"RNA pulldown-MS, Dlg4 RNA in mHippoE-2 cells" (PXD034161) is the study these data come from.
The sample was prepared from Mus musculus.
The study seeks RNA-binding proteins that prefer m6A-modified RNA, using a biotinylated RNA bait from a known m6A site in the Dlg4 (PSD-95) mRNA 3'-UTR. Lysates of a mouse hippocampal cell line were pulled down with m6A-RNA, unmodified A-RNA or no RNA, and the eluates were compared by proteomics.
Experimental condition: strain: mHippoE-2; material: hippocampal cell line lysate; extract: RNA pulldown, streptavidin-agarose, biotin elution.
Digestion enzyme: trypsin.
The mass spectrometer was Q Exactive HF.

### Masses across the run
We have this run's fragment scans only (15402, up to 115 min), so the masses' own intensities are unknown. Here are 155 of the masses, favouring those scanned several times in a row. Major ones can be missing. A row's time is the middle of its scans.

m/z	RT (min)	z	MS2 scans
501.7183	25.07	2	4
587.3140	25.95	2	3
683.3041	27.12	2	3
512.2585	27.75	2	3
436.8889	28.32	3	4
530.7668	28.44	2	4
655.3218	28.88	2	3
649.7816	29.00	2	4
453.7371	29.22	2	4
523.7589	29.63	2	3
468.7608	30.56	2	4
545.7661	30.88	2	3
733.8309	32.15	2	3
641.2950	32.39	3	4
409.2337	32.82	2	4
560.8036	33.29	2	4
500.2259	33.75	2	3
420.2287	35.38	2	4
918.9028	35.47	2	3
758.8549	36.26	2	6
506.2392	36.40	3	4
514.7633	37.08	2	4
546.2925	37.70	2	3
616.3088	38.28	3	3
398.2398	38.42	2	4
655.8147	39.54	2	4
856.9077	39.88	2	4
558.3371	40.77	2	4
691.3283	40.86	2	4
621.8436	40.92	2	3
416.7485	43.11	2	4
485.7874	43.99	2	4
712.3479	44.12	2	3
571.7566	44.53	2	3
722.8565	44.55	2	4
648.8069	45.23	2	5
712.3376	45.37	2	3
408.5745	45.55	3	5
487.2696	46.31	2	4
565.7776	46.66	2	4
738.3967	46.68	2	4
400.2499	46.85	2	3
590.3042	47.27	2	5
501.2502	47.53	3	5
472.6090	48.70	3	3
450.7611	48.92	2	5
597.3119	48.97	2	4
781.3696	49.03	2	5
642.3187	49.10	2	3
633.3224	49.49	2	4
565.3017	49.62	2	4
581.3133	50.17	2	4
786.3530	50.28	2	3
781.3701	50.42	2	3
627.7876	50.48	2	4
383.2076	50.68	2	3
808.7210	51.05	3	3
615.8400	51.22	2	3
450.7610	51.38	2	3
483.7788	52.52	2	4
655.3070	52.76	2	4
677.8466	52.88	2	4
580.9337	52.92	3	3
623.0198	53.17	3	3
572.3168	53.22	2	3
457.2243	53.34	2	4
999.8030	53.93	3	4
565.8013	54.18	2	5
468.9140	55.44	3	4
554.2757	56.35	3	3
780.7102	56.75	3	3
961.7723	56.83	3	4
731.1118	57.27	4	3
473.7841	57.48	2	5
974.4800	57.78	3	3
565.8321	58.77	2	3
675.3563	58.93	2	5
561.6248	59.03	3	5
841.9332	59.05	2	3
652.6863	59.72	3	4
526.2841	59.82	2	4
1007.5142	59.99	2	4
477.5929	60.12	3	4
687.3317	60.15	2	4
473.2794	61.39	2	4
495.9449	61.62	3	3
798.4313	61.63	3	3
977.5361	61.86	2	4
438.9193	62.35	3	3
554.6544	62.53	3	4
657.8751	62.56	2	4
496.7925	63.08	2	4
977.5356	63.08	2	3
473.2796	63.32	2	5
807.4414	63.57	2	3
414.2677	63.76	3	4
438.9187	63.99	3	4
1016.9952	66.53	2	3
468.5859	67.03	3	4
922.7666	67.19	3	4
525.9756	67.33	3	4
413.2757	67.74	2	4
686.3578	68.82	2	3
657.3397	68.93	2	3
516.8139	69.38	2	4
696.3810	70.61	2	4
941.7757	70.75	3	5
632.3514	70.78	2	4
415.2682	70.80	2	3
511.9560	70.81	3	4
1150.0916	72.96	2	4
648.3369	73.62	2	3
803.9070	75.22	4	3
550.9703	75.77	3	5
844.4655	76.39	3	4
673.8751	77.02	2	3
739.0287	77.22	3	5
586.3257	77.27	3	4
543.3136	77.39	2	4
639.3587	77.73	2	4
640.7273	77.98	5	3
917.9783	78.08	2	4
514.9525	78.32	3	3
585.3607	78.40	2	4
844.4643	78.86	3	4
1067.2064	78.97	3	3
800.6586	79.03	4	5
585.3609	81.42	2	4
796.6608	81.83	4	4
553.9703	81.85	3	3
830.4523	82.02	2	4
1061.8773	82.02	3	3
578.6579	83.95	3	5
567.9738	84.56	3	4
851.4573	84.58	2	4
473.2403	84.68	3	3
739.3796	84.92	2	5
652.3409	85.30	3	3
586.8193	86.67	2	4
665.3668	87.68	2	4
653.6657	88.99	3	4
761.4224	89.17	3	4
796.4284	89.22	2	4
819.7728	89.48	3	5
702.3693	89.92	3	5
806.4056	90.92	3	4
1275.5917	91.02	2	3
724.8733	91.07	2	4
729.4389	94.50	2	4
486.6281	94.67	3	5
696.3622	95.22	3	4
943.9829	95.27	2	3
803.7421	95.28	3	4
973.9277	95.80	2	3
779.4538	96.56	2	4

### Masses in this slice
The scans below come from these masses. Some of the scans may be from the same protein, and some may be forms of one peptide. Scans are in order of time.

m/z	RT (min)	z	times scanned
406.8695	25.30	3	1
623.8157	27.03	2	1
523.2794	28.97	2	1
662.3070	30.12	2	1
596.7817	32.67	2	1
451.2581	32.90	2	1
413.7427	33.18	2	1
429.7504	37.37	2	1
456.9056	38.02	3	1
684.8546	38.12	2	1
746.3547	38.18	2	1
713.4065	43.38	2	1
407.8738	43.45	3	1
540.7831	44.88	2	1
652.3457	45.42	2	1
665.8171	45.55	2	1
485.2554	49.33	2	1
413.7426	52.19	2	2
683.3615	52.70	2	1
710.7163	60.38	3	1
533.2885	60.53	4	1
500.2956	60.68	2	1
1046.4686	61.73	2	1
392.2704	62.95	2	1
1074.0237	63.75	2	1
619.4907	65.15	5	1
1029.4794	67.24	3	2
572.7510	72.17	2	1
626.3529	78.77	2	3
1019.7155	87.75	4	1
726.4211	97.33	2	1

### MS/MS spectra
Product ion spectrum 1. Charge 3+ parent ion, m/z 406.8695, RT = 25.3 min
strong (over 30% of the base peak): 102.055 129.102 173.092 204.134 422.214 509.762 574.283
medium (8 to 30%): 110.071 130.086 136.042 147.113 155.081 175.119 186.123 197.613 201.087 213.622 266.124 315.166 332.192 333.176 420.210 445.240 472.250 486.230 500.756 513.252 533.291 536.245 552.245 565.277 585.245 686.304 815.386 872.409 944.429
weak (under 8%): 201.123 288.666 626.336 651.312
Plausible peptides:
#1 AEERAELSEGK	99%
Source protein: Tropomyosin alpha-1 chain (Tpm1, P58771)
Marked peaks:
- 509.762: y(9)(2+)
- 204.134: y(2)
- 129.102: y(1)-H2O
- 173.092: a(2)
- 574.283: y(10)(2+)
- 102.055: immonium E
- 420.210: y(4)
- 147.113: y(1)
- 201.087: b(2)
- 565.277: y(10)-H2O(2+)
- 130.086: y(1)-NH3
- 186.123: y(2)-H2O
- 315.166: y(3)-H2O
- 500.756: y(9)-H2O(2+)
- 486.230: b(4)
- 686.304: b(6)
- 333.176: y(3)
- 445.240: y(8)(2+)
- 533.291: y(5)
- 201.123: int. LS

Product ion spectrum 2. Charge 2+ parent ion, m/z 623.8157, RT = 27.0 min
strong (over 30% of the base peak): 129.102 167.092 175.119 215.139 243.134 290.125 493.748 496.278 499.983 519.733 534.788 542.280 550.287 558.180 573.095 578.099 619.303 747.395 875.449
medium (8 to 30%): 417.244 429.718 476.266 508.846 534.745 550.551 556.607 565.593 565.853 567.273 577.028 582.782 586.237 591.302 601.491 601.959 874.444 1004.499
Plausible peptides:
#1 LEEQKSDLER	99%
Source protein: Cytospin-B (Specc1, Q5SXY1)
Marked peaks:
- 619.303: y(5)
- 493.748: y(8)-H2O(2+)
- 243.134: b(2)
- 215.139: a(2)
- 747.395: y(6)
- 175.119: y(1)
- 875.449: y(7)
- 417.244: y(3)
- 1004.499: y(8)
- 567.273: y(9)(2+)
- 429.718: y(7)-NH3(2+)

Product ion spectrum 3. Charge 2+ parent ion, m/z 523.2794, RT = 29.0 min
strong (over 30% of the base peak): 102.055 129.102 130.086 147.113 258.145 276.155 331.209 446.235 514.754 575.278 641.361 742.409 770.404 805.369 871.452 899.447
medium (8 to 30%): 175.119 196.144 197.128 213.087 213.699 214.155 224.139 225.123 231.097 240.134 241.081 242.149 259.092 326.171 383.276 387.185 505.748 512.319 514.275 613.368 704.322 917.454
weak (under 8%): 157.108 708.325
Plausible peptides:
#1 RLLEEEEK	99%
Source protein: Cytospin-B (Specc1, Q5SXY1)
Marked peaks:
- 770.404: b(6)
- 147.113: y(1)
- 899.447: b(7)
- 129.102: y(1)-H2O
- 130.086: y(1)-NH3
- 258.145: y(2)-H2O
- 641.361: b(5)
- 276.155: y(2)
- 102.055: immonium E
- 742.409: a(6)
- 871.452: a(7)
- 512.319: b(4)
- 231.097: int. EE-CO
- 514.275: parent-H2O(2+)
- 613.368: a(5)
- 387.185: y(3)-H2O
- 383.276: b(3)
- 241.081: int. EE-H2O
- 259.092: int. EE
Further peaks fit a co-eluting peptide: QLTEEDGVR/2 at m/z 523.76, with y(1) 175.119, b(2) 242.149, y(3) 331.209, y(4) 446.235, y(5) 575.278, y(6) 704.322, y(7) 805.369

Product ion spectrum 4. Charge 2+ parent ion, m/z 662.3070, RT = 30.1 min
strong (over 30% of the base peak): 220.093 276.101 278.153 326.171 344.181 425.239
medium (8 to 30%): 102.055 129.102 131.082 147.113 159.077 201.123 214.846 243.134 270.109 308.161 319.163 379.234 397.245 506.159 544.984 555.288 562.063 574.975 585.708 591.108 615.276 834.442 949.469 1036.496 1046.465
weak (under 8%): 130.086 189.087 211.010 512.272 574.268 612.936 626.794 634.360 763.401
Plausible peptides:
#1 ASESDAEIKDMK	99%
Source protein: Cytospin-B (Specc1, Q5SXY1)
Marked peaks:
- 278.153: y(2)
- 1036.496: y(9)
- 129.102: y(1)-H2O
- 147.113: y(1)
- 102.055: immonium E
- 270.109: b(3)-H2O
- 159.077: b(2)
- 834.442: y(7)
- 949.469: y(8)
- 131.082: a(2)
- 1046.465: b(10)
- 626.794: y(11)(2+)
- 634.360: y(5)
- 763.401: y(6)
- 130.086: y(1)-NH3
- 574.268: y(10)-H2O(2+)

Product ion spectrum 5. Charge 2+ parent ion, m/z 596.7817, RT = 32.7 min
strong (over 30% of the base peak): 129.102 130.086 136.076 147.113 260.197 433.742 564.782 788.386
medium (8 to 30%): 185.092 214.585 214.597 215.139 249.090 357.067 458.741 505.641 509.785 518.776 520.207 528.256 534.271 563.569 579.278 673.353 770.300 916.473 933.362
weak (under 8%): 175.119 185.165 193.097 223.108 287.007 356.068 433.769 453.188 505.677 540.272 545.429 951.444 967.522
Plausible peptides:
#1 M[Oxidation]EKDYSYLK	99%
Source protein: Cytospin-B (Specc1, Q5SXY1)
Marked peaks:
- 129.102: y(1)-H2O
- 147.113: y(1)
- 130.086: y(1)-NH3
- 136.076: immonium Y
- 788.386: y(6)
- 564.782: parent-CH4SO(2+)
- 260.197: y(2)
- 933.362: b(7)
- 916.473: y(7)
- 249.090: a(2)
- 673.353: y(5)
- 770.300: b(6)
- 458.741: y(7)(2+)
- 520.207: b(4)

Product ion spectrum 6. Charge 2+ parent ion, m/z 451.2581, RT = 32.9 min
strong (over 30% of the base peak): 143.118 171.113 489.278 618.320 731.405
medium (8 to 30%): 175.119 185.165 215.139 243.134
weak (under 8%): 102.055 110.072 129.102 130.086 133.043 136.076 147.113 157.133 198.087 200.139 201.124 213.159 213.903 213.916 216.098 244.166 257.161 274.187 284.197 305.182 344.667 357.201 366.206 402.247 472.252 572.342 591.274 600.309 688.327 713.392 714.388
Plausible peptides:
#1 AVLESQVR	99%
Source protein: Cytospin-B (Specc1, Q5SXY1)
Marked peaks:
- 731.405: y(6)
- 143.118: a(2)
- 618.320: y(5)
- 489.278: y(4)
- 171.113: b(2)
- 215.139: int. LE-CO
- 243.134: int. LE
- 175.119: y(1)
- 185.165: int. VL-CO
- 274.187: y(2)
- 600.309: y(5)-H2O
- 284.197: b(3)
- 366.206: y(6)(2+)
- 402.247: y(3)
- 213.159: int. VL
- 198.087: int. SQ-H2O
- 357.201: y(6)-H2O(2+)
- 216.098: int. SQ
- 102.055: immonium E
- 472.252: y(4)-NH3
- 257.161: y(2)-NH3
- 713.392: y(6)-H2O

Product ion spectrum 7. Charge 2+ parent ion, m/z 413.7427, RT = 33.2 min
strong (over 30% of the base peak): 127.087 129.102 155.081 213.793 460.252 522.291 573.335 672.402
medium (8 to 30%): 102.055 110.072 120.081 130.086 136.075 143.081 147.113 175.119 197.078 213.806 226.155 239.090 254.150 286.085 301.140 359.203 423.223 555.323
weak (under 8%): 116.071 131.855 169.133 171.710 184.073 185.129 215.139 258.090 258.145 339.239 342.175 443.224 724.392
Plausible peptides:
#1 GPVLTPSR	99%
Source protein: Protein FAM110A (Fam110a, Q8R184)
Marked peaks:
- 155.081: b(2)
- 573.335: y(5)
- 460.252: y(4)
- 127.087: a(2)
- 672.402: y(6)
- 175.119: y(1)
- 359.203: y(3)
- 254.150: b(3)
- 226.155: a(3)
- 555.323: y(5)-H2O
- 215.139: int. LT
- 342.175: y(3)-NH3
- 443.224: y(4)-NH3

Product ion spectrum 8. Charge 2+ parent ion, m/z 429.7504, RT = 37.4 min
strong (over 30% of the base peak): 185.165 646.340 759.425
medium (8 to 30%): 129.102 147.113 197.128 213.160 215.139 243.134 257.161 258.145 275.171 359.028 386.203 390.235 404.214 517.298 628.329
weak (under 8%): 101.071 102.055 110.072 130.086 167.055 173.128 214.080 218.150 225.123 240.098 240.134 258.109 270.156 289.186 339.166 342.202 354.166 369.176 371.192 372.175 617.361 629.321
Plausible peptides:
#1 VLELEQK	99%
Source protein: Cytospin-B (Specc1, Q5SXY1)
Marked peaks:
- 185.165: a(2)
- 646.340: y(5)
- 759.425: y(6)
- 213.160: b(2)
- 517.298: y(4)
- 275.171: y(2)
- 628.329: y(5)-H2O
- 258.145: y(2)-NH3
- 215.139: int. LE-CO
- 243.134: int. LE
- 386.203: y(3)-H2O
- 147.113: y(1)
- 129.102: y(1)-H2O
- 257.161: y(2)-H2O
- 404.214: y(3)
- 225.123: int. LE-H2O
- 130.086: y(1)-NH3
- 258.109: int. EQ
- 101.071: immonium Q
- 354.166: int. ELE-H2O
- 372.175: int. ELE
- 371.192: int. LEQ
- 102.055: immonium E
- 342.202: b(3)
- 240.098: int. EQ-H2O

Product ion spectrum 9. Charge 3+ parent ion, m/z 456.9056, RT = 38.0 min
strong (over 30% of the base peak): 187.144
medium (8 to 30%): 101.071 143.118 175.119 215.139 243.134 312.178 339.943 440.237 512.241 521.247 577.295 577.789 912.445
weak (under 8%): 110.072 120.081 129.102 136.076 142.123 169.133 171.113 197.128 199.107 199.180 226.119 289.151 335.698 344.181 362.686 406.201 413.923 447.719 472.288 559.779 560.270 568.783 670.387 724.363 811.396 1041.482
Plausible peptides:
#1 TILETSFHQHR	99%
Source protein: Cytospin-B (Specc1, Q5SXY1)
Marked peaks:
- 187.144: a(2)
- 215.139: b(2)
- 577.789: y(9)(2+)
- 912.445: y(7)
- 175.119: y(1)
- 577.295: y(4)
- 243.134: int. LE
- 101.071: immonium Q
- 512.241: y(8)-H2O(2+)
- 440.237: y(3)
- 312.178: y(2)
- 521.247: y(8)(2+)
- 724.363: y(5)
- 406.201: y(6)(2+)
- 811.396: y(6)
- 110.072: immonium H
- 568.783: y(9)-H2O(2+)
- 362.686: y(5)(2+)
- 120.081: immonium F
- 289.151: y(4)(2+)
- 197.128: b(2)-H2O
- 1041.482: y(8)
- 447.719: y(7)-H2O(2+)
- 560.270: y(4)-NH3
- 344.181: int. LET

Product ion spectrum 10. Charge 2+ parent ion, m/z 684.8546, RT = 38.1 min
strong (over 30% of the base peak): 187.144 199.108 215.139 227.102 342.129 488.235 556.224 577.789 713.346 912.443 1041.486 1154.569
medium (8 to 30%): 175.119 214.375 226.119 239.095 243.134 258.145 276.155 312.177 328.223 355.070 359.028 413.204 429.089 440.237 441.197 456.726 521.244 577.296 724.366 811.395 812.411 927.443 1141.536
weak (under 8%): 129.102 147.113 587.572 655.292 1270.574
The same neutral mass as scan 9, at another charge and at about the same time. Recurring here: that scan's y(3), y(4), y(5), y(6), y(7), y(8), y(8)(2+) and y(9)(2+).
Plausible peptides:
#1 TILETSFHQHR	99%
Source protein: Cytospin-B (Specc1, Q5SXY1)
Marked peaks:
- 187.144: a(2)
- 215.139: b(2)
- 577.789: y(9)(2+)
- 1154.569: y(9)
- 912.443: y(7)
- 1041.486: y(8)
- 811.395: y(6)
- 577.296: y(4)
- 175.119: y(1)
- 456.726: y(7)(2+)
- 724.366: y(5)
- 440.237: y(3)
- 312.177: y(2)
- 521.244: y(8)(2+)
- 243.134: int. LE
- 328.223: b(3)

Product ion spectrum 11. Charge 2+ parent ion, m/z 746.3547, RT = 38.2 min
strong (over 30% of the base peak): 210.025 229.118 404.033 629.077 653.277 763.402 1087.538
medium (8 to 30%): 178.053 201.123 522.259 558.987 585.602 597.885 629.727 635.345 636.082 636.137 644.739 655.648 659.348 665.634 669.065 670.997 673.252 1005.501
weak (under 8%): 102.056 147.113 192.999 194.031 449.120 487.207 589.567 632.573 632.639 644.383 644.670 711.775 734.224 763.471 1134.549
Plausible peptides:
#1 VEEENQGAIDM[Oxidation]IK	99%
Source protein: Cytospin-B (Specc1, Q5SXY1)
Marked peaks:
- 763.402: y(7)
- 229.118: b(2)
- 201.123: a(2)
- 522.259: y(4)
- 635.345: y(5)
- 1005.501: y(9)
- 1134.549: y(10)
- 147.113: y(1)
- 102.056: immonium E
- 487.207: b(4)

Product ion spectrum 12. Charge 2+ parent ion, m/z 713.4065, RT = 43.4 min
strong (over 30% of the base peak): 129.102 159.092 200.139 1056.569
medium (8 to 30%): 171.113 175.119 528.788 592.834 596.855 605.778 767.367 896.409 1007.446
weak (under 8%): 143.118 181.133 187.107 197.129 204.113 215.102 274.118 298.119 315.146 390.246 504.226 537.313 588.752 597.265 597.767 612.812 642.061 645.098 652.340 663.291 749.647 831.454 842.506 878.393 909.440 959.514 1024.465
Plausible peptides:
#1 GLAKPGASEVVLER	90%
Source protein: NUAK family SNF1-like kinase 1 (Nuak1, Q641K5)
Marked peaks:
- 1056.569: y(10)
- 175.119: y(1)
- 171.113: b(2)
- 592.834: y(11)(2+)
- 528.788: y(10)(2+)
- 959.514: y(9)
- 831.454: y(7)
- 143.118: a(2)

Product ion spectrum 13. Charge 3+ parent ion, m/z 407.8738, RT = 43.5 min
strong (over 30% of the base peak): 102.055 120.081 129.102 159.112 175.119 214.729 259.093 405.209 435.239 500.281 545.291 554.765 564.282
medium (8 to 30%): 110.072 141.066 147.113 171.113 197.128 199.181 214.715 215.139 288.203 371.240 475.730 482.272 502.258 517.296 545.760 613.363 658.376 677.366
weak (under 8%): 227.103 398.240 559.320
Plausible peptides: unassigned
Seems to contain ions of: KISSELEM[Oxidation]LR/3 at m/z 407.89, with y(1) 175.119, y(2) 288.203, y(3) 435.239, b(5) 545.291, y(4) 564.282, b(6) 658.376, y(5) 677.366

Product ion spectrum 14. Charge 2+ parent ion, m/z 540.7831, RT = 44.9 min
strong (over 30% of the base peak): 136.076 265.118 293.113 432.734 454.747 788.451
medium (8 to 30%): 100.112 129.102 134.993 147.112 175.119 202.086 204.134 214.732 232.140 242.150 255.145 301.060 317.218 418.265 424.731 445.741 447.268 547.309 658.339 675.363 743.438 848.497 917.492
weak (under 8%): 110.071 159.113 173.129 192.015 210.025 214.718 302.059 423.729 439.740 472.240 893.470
Plausible peptides:
#1 YELQETLGK	99%
Source protein: NUAK family SNF1-like kinase 1 (Nuak1, Q641K5)
Marked peaks:
- 136.076: immonium Y
- 265.118: a(2)
- 788.451: y(7)
- 293.113: b(2)
- 675.363: y(6)
- 204.134: y(2)
- 129.102: y(1)-H2O
- 658.339: y(6)-NH3
- 418.265: y(4)
- 547.309: y(5)
- 317.218: y(3)
- 242.150: int. LQ
- 917.492: y(8)
- 147.112: y(1)
- 472.240: int. LQET

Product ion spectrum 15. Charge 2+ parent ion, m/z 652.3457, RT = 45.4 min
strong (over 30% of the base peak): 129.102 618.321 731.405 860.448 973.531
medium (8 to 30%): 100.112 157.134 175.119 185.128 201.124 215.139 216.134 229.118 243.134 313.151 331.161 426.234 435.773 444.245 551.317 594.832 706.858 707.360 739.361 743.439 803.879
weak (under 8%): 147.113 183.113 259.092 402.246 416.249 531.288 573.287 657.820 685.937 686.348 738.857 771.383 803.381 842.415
Plausible peptides: none found

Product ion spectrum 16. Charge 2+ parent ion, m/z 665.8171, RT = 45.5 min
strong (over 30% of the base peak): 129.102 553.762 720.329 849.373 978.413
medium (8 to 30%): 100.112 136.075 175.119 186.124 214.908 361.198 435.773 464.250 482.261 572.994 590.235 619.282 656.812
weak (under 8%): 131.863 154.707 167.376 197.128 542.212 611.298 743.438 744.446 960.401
Plausible peptides:
#1 [Gln->pyro-Glu]-QIKEETEEWR	99%
Source protein: Cytospin-B (Specc1, Q5SXY1)
Marked peaks:
- 978.413: y(7)
- 849.373: y(6)
- 553.762: y(8)(2+)
- 720.329: y(5)
- 361.198: y(2)
- 482.261: b(4)
- 656.812: parent-H2O(2+)
- 175.119: y(1)
- 464.250: b(4)-H2O
- 619.282: y(4)
- 960.401: y(7)-H2O
- 197.128: a(2)
- 611.298: b(5)

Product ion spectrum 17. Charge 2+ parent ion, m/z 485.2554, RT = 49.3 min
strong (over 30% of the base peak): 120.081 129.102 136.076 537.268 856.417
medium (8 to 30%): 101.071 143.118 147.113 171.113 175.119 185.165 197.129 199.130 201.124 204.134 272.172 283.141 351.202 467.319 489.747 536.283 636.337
Plausible peptides: unknown

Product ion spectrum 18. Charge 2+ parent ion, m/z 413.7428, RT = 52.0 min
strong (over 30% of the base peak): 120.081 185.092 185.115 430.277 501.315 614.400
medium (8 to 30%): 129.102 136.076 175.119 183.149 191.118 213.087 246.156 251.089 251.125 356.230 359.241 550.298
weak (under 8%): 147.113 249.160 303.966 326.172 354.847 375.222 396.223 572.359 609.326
Plausible peptides:
#1 DPLAALAR	99%
Source protein: Cytospin-B (Specc1, Q5SXY1)
Marked peaks:
- 501.315: y(5)
- 430.277: y(4)
- 614.400: y(6)
- 185.092: a(2)
- 213.087: b(2)
- 175.119: y(1)
- 356.230: y(7)(2+)
- 359.241: y(3)
- 246.156: y(2)
- 326.172: b(3)

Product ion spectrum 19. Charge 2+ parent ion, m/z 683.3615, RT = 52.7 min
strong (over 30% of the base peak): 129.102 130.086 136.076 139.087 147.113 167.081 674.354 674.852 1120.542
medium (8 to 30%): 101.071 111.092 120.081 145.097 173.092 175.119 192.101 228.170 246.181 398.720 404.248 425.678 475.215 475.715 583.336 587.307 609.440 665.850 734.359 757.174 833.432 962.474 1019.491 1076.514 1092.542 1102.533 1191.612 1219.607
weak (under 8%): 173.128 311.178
Plausible peptides: unassigned

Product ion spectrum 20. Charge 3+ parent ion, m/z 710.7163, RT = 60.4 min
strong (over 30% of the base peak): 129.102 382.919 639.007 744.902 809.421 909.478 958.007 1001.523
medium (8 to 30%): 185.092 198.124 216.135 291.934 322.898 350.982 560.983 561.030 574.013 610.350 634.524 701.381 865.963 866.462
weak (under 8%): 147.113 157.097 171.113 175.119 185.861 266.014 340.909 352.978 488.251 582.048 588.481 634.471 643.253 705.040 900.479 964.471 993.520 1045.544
Plausible peptides:
#1 KSPSLESLSRPPSLGFGNTR	90%
Source protein: Cytospin-B (Specc1, Q5SXY1)
Marked peaks:
- 958.007: y(18)(2+)
- 809.421: y(15)(2+)
- 1001.523: y(19)(2+)
- 639.007: y(18)(3+)
- 744.902: y(14)(2+)
- 909.478: y(17)(2+)
- 866.462: y(16)(2+)+i
- 865.963: y(16)(2+)
- 185.092: int. SP
- 701.381: y(13)(2+)
- 216.135: b(2)
- 198.124: b(2)-H2O
- 1045.544: y(10)
- 157.097: b(3)(2+)
- 175.119: y(1)
- 705.040: parent-NH3(3+)
- 900.479: y(17)-H2O(2+)
- 171.113: int. LG

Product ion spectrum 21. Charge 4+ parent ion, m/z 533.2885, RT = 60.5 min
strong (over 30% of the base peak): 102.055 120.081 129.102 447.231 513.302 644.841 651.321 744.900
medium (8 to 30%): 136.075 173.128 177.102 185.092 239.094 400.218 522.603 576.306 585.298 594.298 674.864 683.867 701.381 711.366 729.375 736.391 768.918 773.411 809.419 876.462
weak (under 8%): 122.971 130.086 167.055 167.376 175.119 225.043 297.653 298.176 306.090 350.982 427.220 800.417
The same neutral mass as scan 20, in a different charge state and at about the same time. The peaks in common include that scan's y(1), y(13)(2+), y(14)(2+) and y(15)(2+).
Plausible peptides:
#1 KSPSLESLSRPPSLGFGNTR	99%
Source protein: Cytospin-B (Specc1, Q5SXY1)
Marked peaks:
- 644.841: y(12)(2+)
- 120.081: immonium F
- 447.231: y(4)
- 744.900: y(14)(2+)
- 651.321: y(6)
- 102.055: immonium E
- 513.302: b(5)
- 701.381: y(13)(2+)
- 594.298: y(5)
- 683.867: b(13)(2+)
- 400.218: b(4)
- 768.918: b(15)(2+)
- 185.092: int. SP
- 674.864: b(13)-H2O(2+)
- 729.375: b(7)
- 711.366: b(7)-H2O
- 736.391: y(14)-NH3(2+)
- 809.419: y(15)(2+)
- 298.176: int. PSL
- 297.653: y(5)(2+)
- 175.119: y(1)
- 800.417: y(15)-H2O(2+)
- 427.220: int. PSLE

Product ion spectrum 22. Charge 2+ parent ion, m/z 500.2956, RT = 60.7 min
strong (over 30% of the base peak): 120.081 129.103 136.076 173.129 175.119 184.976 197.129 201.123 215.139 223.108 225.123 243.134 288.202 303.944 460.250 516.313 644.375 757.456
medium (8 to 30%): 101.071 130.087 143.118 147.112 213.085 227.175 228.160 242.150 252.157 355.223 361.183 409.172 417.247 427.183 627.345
Plausible peptides:
#1 ELLQVELR	99%
Source protein: tRNA-uridine aminocarboxypropyltransferase 1 (Dtwd1, Q9D8U7)
Marked peaks:
- 215.139: a(2)
- 644.375: y(5)
- 757.456: y(6)
- 175.119: y(1)
- 516.313: y(4)
- 243.134: b(2)
- 288.202: y(2)
- 225.123: b(2)-H2O
- 417.247: y(3)
- 101.071: immonium Q
- 627.345: y(5)-NH3
- 242.150: int. LQ
- 227.175: int. LL

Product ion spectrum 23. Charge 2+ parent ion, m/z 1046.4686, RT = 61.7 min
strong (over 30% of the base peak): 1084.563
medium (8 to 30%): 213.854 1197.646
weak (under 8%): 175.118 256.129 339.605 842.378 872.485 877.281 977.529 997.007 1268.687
Plausible peptides:
#1 SSVC[Carbamidomethyl]DC[Carbamidomethyl]DALPDSESPLLAR	90%
Source protein: NUAK family SNF1-like kinase 1 (Nuak1, Q641K5)
Marked peaks:
- 1084.563: y(10)
- 1197.646: y(11)
- 1268.687: y(12)
- 872.485: y(8)
- 877.281: b(8)-H2O
- 256.129: b(3)-H2O
- 175.118: y(1)

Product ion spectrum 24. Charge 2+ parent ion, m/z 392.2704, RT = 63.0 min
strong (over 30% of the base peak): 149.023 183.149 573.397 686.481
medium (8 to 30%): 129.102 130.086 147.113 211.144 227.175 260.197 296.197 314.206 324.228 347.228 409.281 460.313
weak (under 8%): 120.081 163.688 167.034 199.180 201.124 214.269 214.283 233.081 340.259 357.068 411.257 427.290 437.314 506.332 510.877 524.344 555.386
Plausible peptides:
#1 LPLSLLK	25%
#2 LPLLSLK	20%
#3 PLILTVK	15%
#4 PLLLSLK	10%
Marked peaks under the best match:
- 183.149: a(2)
- 573.397: y(5)
- 211.144: b(2)
- 147.113: y(1)
- 129.102: y(1)-H2O
- 460.313: y(4)
- 130.086: y(1)-NH3
- 227.175: int. LL
- 314.206: int. LSL
- 260.197: y(2)
- 324.228: b(3)
- 296.197: int. LSL-H2O
- 199.180: int. LL-CO
- 506.332: b(5)-H2O
- 201.124: int. LS
- 524.344: b(5)
- 427.290: int. LSLL
- 411.257: b(4)
- 555.386: y(5)-H2O

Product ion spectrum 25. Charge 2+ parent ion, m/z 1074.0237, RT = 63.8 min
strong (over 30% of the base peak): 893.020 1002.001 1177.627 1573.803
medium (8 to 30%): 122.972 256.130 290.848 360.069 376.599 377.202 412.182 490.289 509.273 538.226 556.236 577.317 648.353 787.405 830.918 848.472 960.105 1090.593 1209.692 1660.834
Plausible peptides:
#1 GSPTGSSPNNASELSLASLTEK	90%
Source protein: Cytospin-B (Specc1, Q5SXY1)
Marked peaks:
- 1573.803: y(15)
- 1002.001: y(20)(2+)
- 1177.627: y(11)
- 848.472: y(8)
- 648.353: y(6)
- 556.236: b(7)-H2O
- 577.317: y(5)
- 377.202: y(3)
- 1660.834: y(16)
- 787.405: y(15)(2+)
- 1090.593: y(10)
- 830.918: y(16)(2+)
- 490.289: y(4)
- 256.130: int. PTG

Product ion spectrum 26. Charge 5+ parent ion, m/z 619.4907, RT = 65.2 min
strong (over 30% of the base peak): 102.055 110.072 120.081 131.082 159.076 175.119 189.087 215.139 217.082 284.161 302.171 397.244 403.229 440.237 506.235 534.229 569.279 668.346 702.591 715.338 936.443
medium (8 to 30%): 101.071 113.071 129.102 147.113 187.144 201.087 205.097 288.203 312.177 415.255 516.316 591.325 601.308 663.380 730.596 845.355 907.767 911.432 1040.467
Plausible peptides:
#1 ASESDAEIKDM[Oxidation]KETIFELEDQVEQHR	90%
Source protein: Cytospin-B (Specc1, Q5SXY1)
Marked peaks:
- 120.081: immonium F
- 102.055: immonium E
- 569.279: y(4)
- 131.082: a(2)
- 159.076: b(2)
- 715.338: y(11)(2+)
- 668.346: y(5)
- 175.119: y(1)
- 440.237: y(3)
- 110.072: immonium H
- 101.071: immonium Q
- 312.177: y(2)
- 911.432: y(7)
- 1040.467: y(8)

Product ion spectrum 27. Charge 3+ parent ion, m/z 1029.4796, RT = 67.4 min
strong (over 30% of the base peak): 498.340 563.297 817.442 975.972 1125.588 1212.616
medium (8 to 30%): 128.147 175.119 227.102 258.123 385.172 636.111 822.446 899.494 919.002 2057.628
Plausible peptides:
#1 WALSTEDANASDPSAEGTASPESDAQPLIR	60%
Source protein: Cytospin-B (Specc1, Q5SXY1), if the peptide is right
Marked peaks:
- 1125.588: y(10)
- 498.340: y(4)
- 1212.616: y(11)
- 563.297: y(10)(2+)
- 175.119: y(1)
- 899.494: y(8)
- 258.123: b(2)
- 385.172: int. PSAE
- 227.102: int. PE

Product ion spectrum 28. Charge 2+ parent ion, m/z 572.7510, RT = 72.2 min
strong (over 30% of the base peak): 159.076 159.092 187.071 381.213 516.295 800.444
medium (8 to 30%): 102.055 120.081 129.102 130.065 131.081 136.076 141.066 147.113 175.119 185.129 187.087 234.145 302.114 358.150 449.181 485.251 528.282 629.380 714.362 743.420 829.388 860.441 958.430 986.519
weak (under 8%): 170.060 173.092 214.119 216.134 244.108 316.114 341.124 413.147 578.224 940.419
Plausible peptides:
#1 DAEDWFFSK	99%
Source protein: Keratin, type I cytoskeletal 17 (Krt17, Q9QWL7) (or a close relative), a common contaminant
Marked peaks:
- 159.076: a(2)
- 159.092: immonium W
- 187.071: b(2)
- 381.213: y(3)
- 234.145: y(2)
- 829.388: y(6)
- 528.282: y(4)
- 958.430: y(7)
- 714.362: y(5)
- 102.055: immonium E
- 147.113: y(1)
- 129.102: y(1)-H2O
- 120.081: immonium F
- 302.114: int. DW
- 449.181: int. DWF
- 216.134: y(2)-H2O
- 316.114: b(3)
- 940.419: y(7)-H2O
- 578.224: int. EDWF

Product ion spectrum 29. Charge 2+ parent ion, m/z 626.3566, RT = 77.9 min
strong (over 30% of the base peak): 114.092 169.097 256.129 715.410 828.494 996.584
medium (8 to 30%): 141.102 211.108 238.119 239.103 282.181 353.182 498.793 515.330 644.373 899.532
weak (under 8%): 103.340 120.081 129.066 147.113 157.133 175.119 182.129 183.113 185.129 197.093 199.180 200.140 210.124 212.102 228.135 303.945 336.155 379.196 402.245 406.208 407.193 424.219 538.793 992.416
Plausible peptides:
#1 APSPVKPASLER	90%
Source protein: SH3 and multiple ankyrin repeat domains protein 3 (Shank3, Q4ACU6)
Marked peaks:
- 996.584: y(9)
- 256.129: b(3)
- 169.097: b(2)
- 899.532: y(8)
- 498.793: y(9)(2+)
- 141.102: a(2)
- 238.119: b(3)-H2O
- 353.182: b(4)
- 228.135: a(3)
- 175.119: y(1)

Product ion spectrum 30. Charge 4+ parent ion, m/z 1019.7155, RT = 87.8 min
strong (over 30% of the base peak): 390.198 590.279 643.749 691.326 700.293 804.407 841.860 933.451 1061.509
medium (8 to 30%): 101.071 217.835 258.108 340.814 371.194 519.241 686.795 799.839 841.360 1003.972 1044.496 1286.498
Plausible peptides:
#1 MEENQHSTAEELQATLQELSDQQQM[Oxidation]VQELTAENEK	90%
Source protein: Cytospin-B (Specc1, Q5SXY1)
Marked peaks:
- 643.749: b(11)(2+)
- 691.326: y(6)
- 804.407: y(7)
- 590.279: y(5)
- 933.451: y(8)
- 390.198: y(3)
- 1061.509: y(9)
- 700.293: b(12)(2+)
- 841.860: b(15)-NH3(2+)
- 519.241: y(4)
- 258.108: int. QE
- 1286.498: b(11)
- 101.071: immonium Q
- 841.360: b(15)-H2O(2+)
- 799.839: b(14)(2+)
- 371.194: int. ELQ
- 1003.972: y(17)(2+)

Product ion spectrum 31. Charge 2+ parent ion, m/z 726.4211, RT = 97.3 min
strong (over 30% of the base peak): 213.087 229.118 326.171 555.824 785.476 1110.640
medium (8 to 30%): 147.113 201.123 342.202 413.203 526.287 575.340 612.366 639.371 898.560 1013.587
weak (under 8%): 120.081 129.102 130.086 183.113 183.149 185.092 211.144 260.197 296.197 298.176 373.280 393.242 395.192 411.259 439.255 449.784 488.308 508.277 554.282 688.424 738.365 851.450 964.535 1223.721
Plausible peptides:
#1 LDLPDLPLSDLLK	99%
Source protein: Cytospin-B (Specc1, Q5SXY1)
Marked peaks:
- 785.476: y(7)
- 1110.640: y(10)
- 213.087: int. PD
- 229.118: b(2)
- 555.824: y(10)(2+)
- 326.171: int. DLP
- 898.560: y(8)
- 1013.587: y(9)
- 201.123: a(2)
- 639.371: int. PLSDLL
- 526.287: a(5)
- 575.340: y(5)
- 342.202: b(3)
- 413.203: int. PLSD
- 612.366: y(11)(2+)
- 147.113: y(1)
- 554.282: b(5)
- 393.242: y(7)(2+)
- 298.176: int. PLS
- 185.092: int. PD-CO
- 373.280: y(3)
- 439.255: b(4)
- 183.149: int. LP-CO
- 688.424: y(6)
- 964.535: b(9)
- 411.259: a(4)
- 129.102: y(1)-H2O
- 211.144: int. LP
- 488.308: y(4)
- 260.197: y(2)
- 1223.721: y(11)
- 130.086: y(1)-NH3
- 449.784: y(8)(2+)

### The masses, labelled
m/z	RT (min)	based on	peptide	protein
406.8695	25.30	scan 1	AEERAELSEGK	Tpm1
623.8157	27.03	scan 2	LEEQKSDLER	Specc1
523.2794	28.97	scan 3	RLLEEEEK	Specc1
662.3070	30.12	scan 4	ASESDAEIKDMK	Specc1
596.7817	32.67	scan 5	M[Oxidation]EKDYSYLK	Specc1
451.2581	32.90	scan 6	AVLESQVR	Specc1
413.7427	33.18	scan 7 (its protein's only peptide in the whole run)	GPVLTPSR	Fam110a (rests on one peptide)
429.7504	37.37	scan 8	VLELEQK	Specc1
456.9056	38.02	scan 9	TILETSFHQHR	Specc1
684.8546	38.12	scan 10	TILETSFHQHR	Specc1
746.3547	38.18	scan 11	VEEENQGAIDM[Oxidation]IK	Specc1
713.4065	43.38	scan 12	GLAKPGASEVVLER	Nuak1
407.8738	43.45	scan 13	not assigned	-
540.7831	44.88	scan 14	YELQETLGK	Nuak1
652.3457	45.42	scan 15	not assigned	-
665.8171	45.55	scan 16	[Gln->pyro-Glu]-QIKEETEEWR	Specc1
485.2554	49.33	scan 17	not assigned	-
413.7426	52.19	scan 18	DPLAALAR	Specc1
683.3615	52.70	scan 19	not assigned	-
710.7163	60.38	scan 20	KSPSLESLSRPPSLGFGNTR	Specc1
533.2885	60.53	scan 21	KSPSLESLSRPPSLGFGNTR	Specc1
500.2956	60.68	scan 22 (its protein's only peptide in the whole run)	ELLQVELR	Dtwd1 (rests on one peptide)
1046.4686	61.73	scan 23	SSVC[Carbamidomethyl]DC[Carbamidomethyl]DALPDSESPLLAR	Nuak1
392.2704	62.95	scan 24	LPLSLLK (only a guess)	-
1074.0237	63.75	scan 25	GSPTGSSPNNASELSLASLTEK	Specc1
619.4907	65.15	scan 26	ASESDAEIKDM[Oxidation]KETIFELEDQVEQHR	Specc1
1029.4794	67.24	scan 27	WALSTEDANASDPSAEGTASPESDAQPLIR (uncertain)	Specc1, if the peptide is right
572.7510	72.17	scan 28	DAEDWFFSK	Krt17 (or a close relative), a contaminant
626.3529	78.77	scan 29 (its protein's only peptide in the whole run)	APSPVKPASLER	Shank3 (rests on one peptide)
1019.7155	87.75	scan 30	MEENQHSTAEELQATLQELSDQQQM[Oxidation]VQELTAENEK	Specc1
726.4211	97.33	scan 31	LDLPDLPLSDLLK	Specc1

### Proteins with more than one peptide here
- Scans 2, 3, 4, 5, 6, 8, 9, 10, 11, 16, 18, 20, 21, 25, 26, 30 and 31: 15 peptides of Cytospin-B (Specc1, Q5SXY1). These scans cover residues 163-170, 354-375, 379-413, 419-429, 462-468, 497-509, 622-630, 651-676, 696-705, 713-722, 752-759, 885-897, 911-930 and 950-957 of its 1067 residues. Scan 27 may belong here too.
- Scans 12, 14 and 23: 3 peptides of NUAK family SNF1-like kinase 1 (Nuak1, Q641K5). These scans cover residues 56-64, 313-331 and 352-365 of its 658 residues.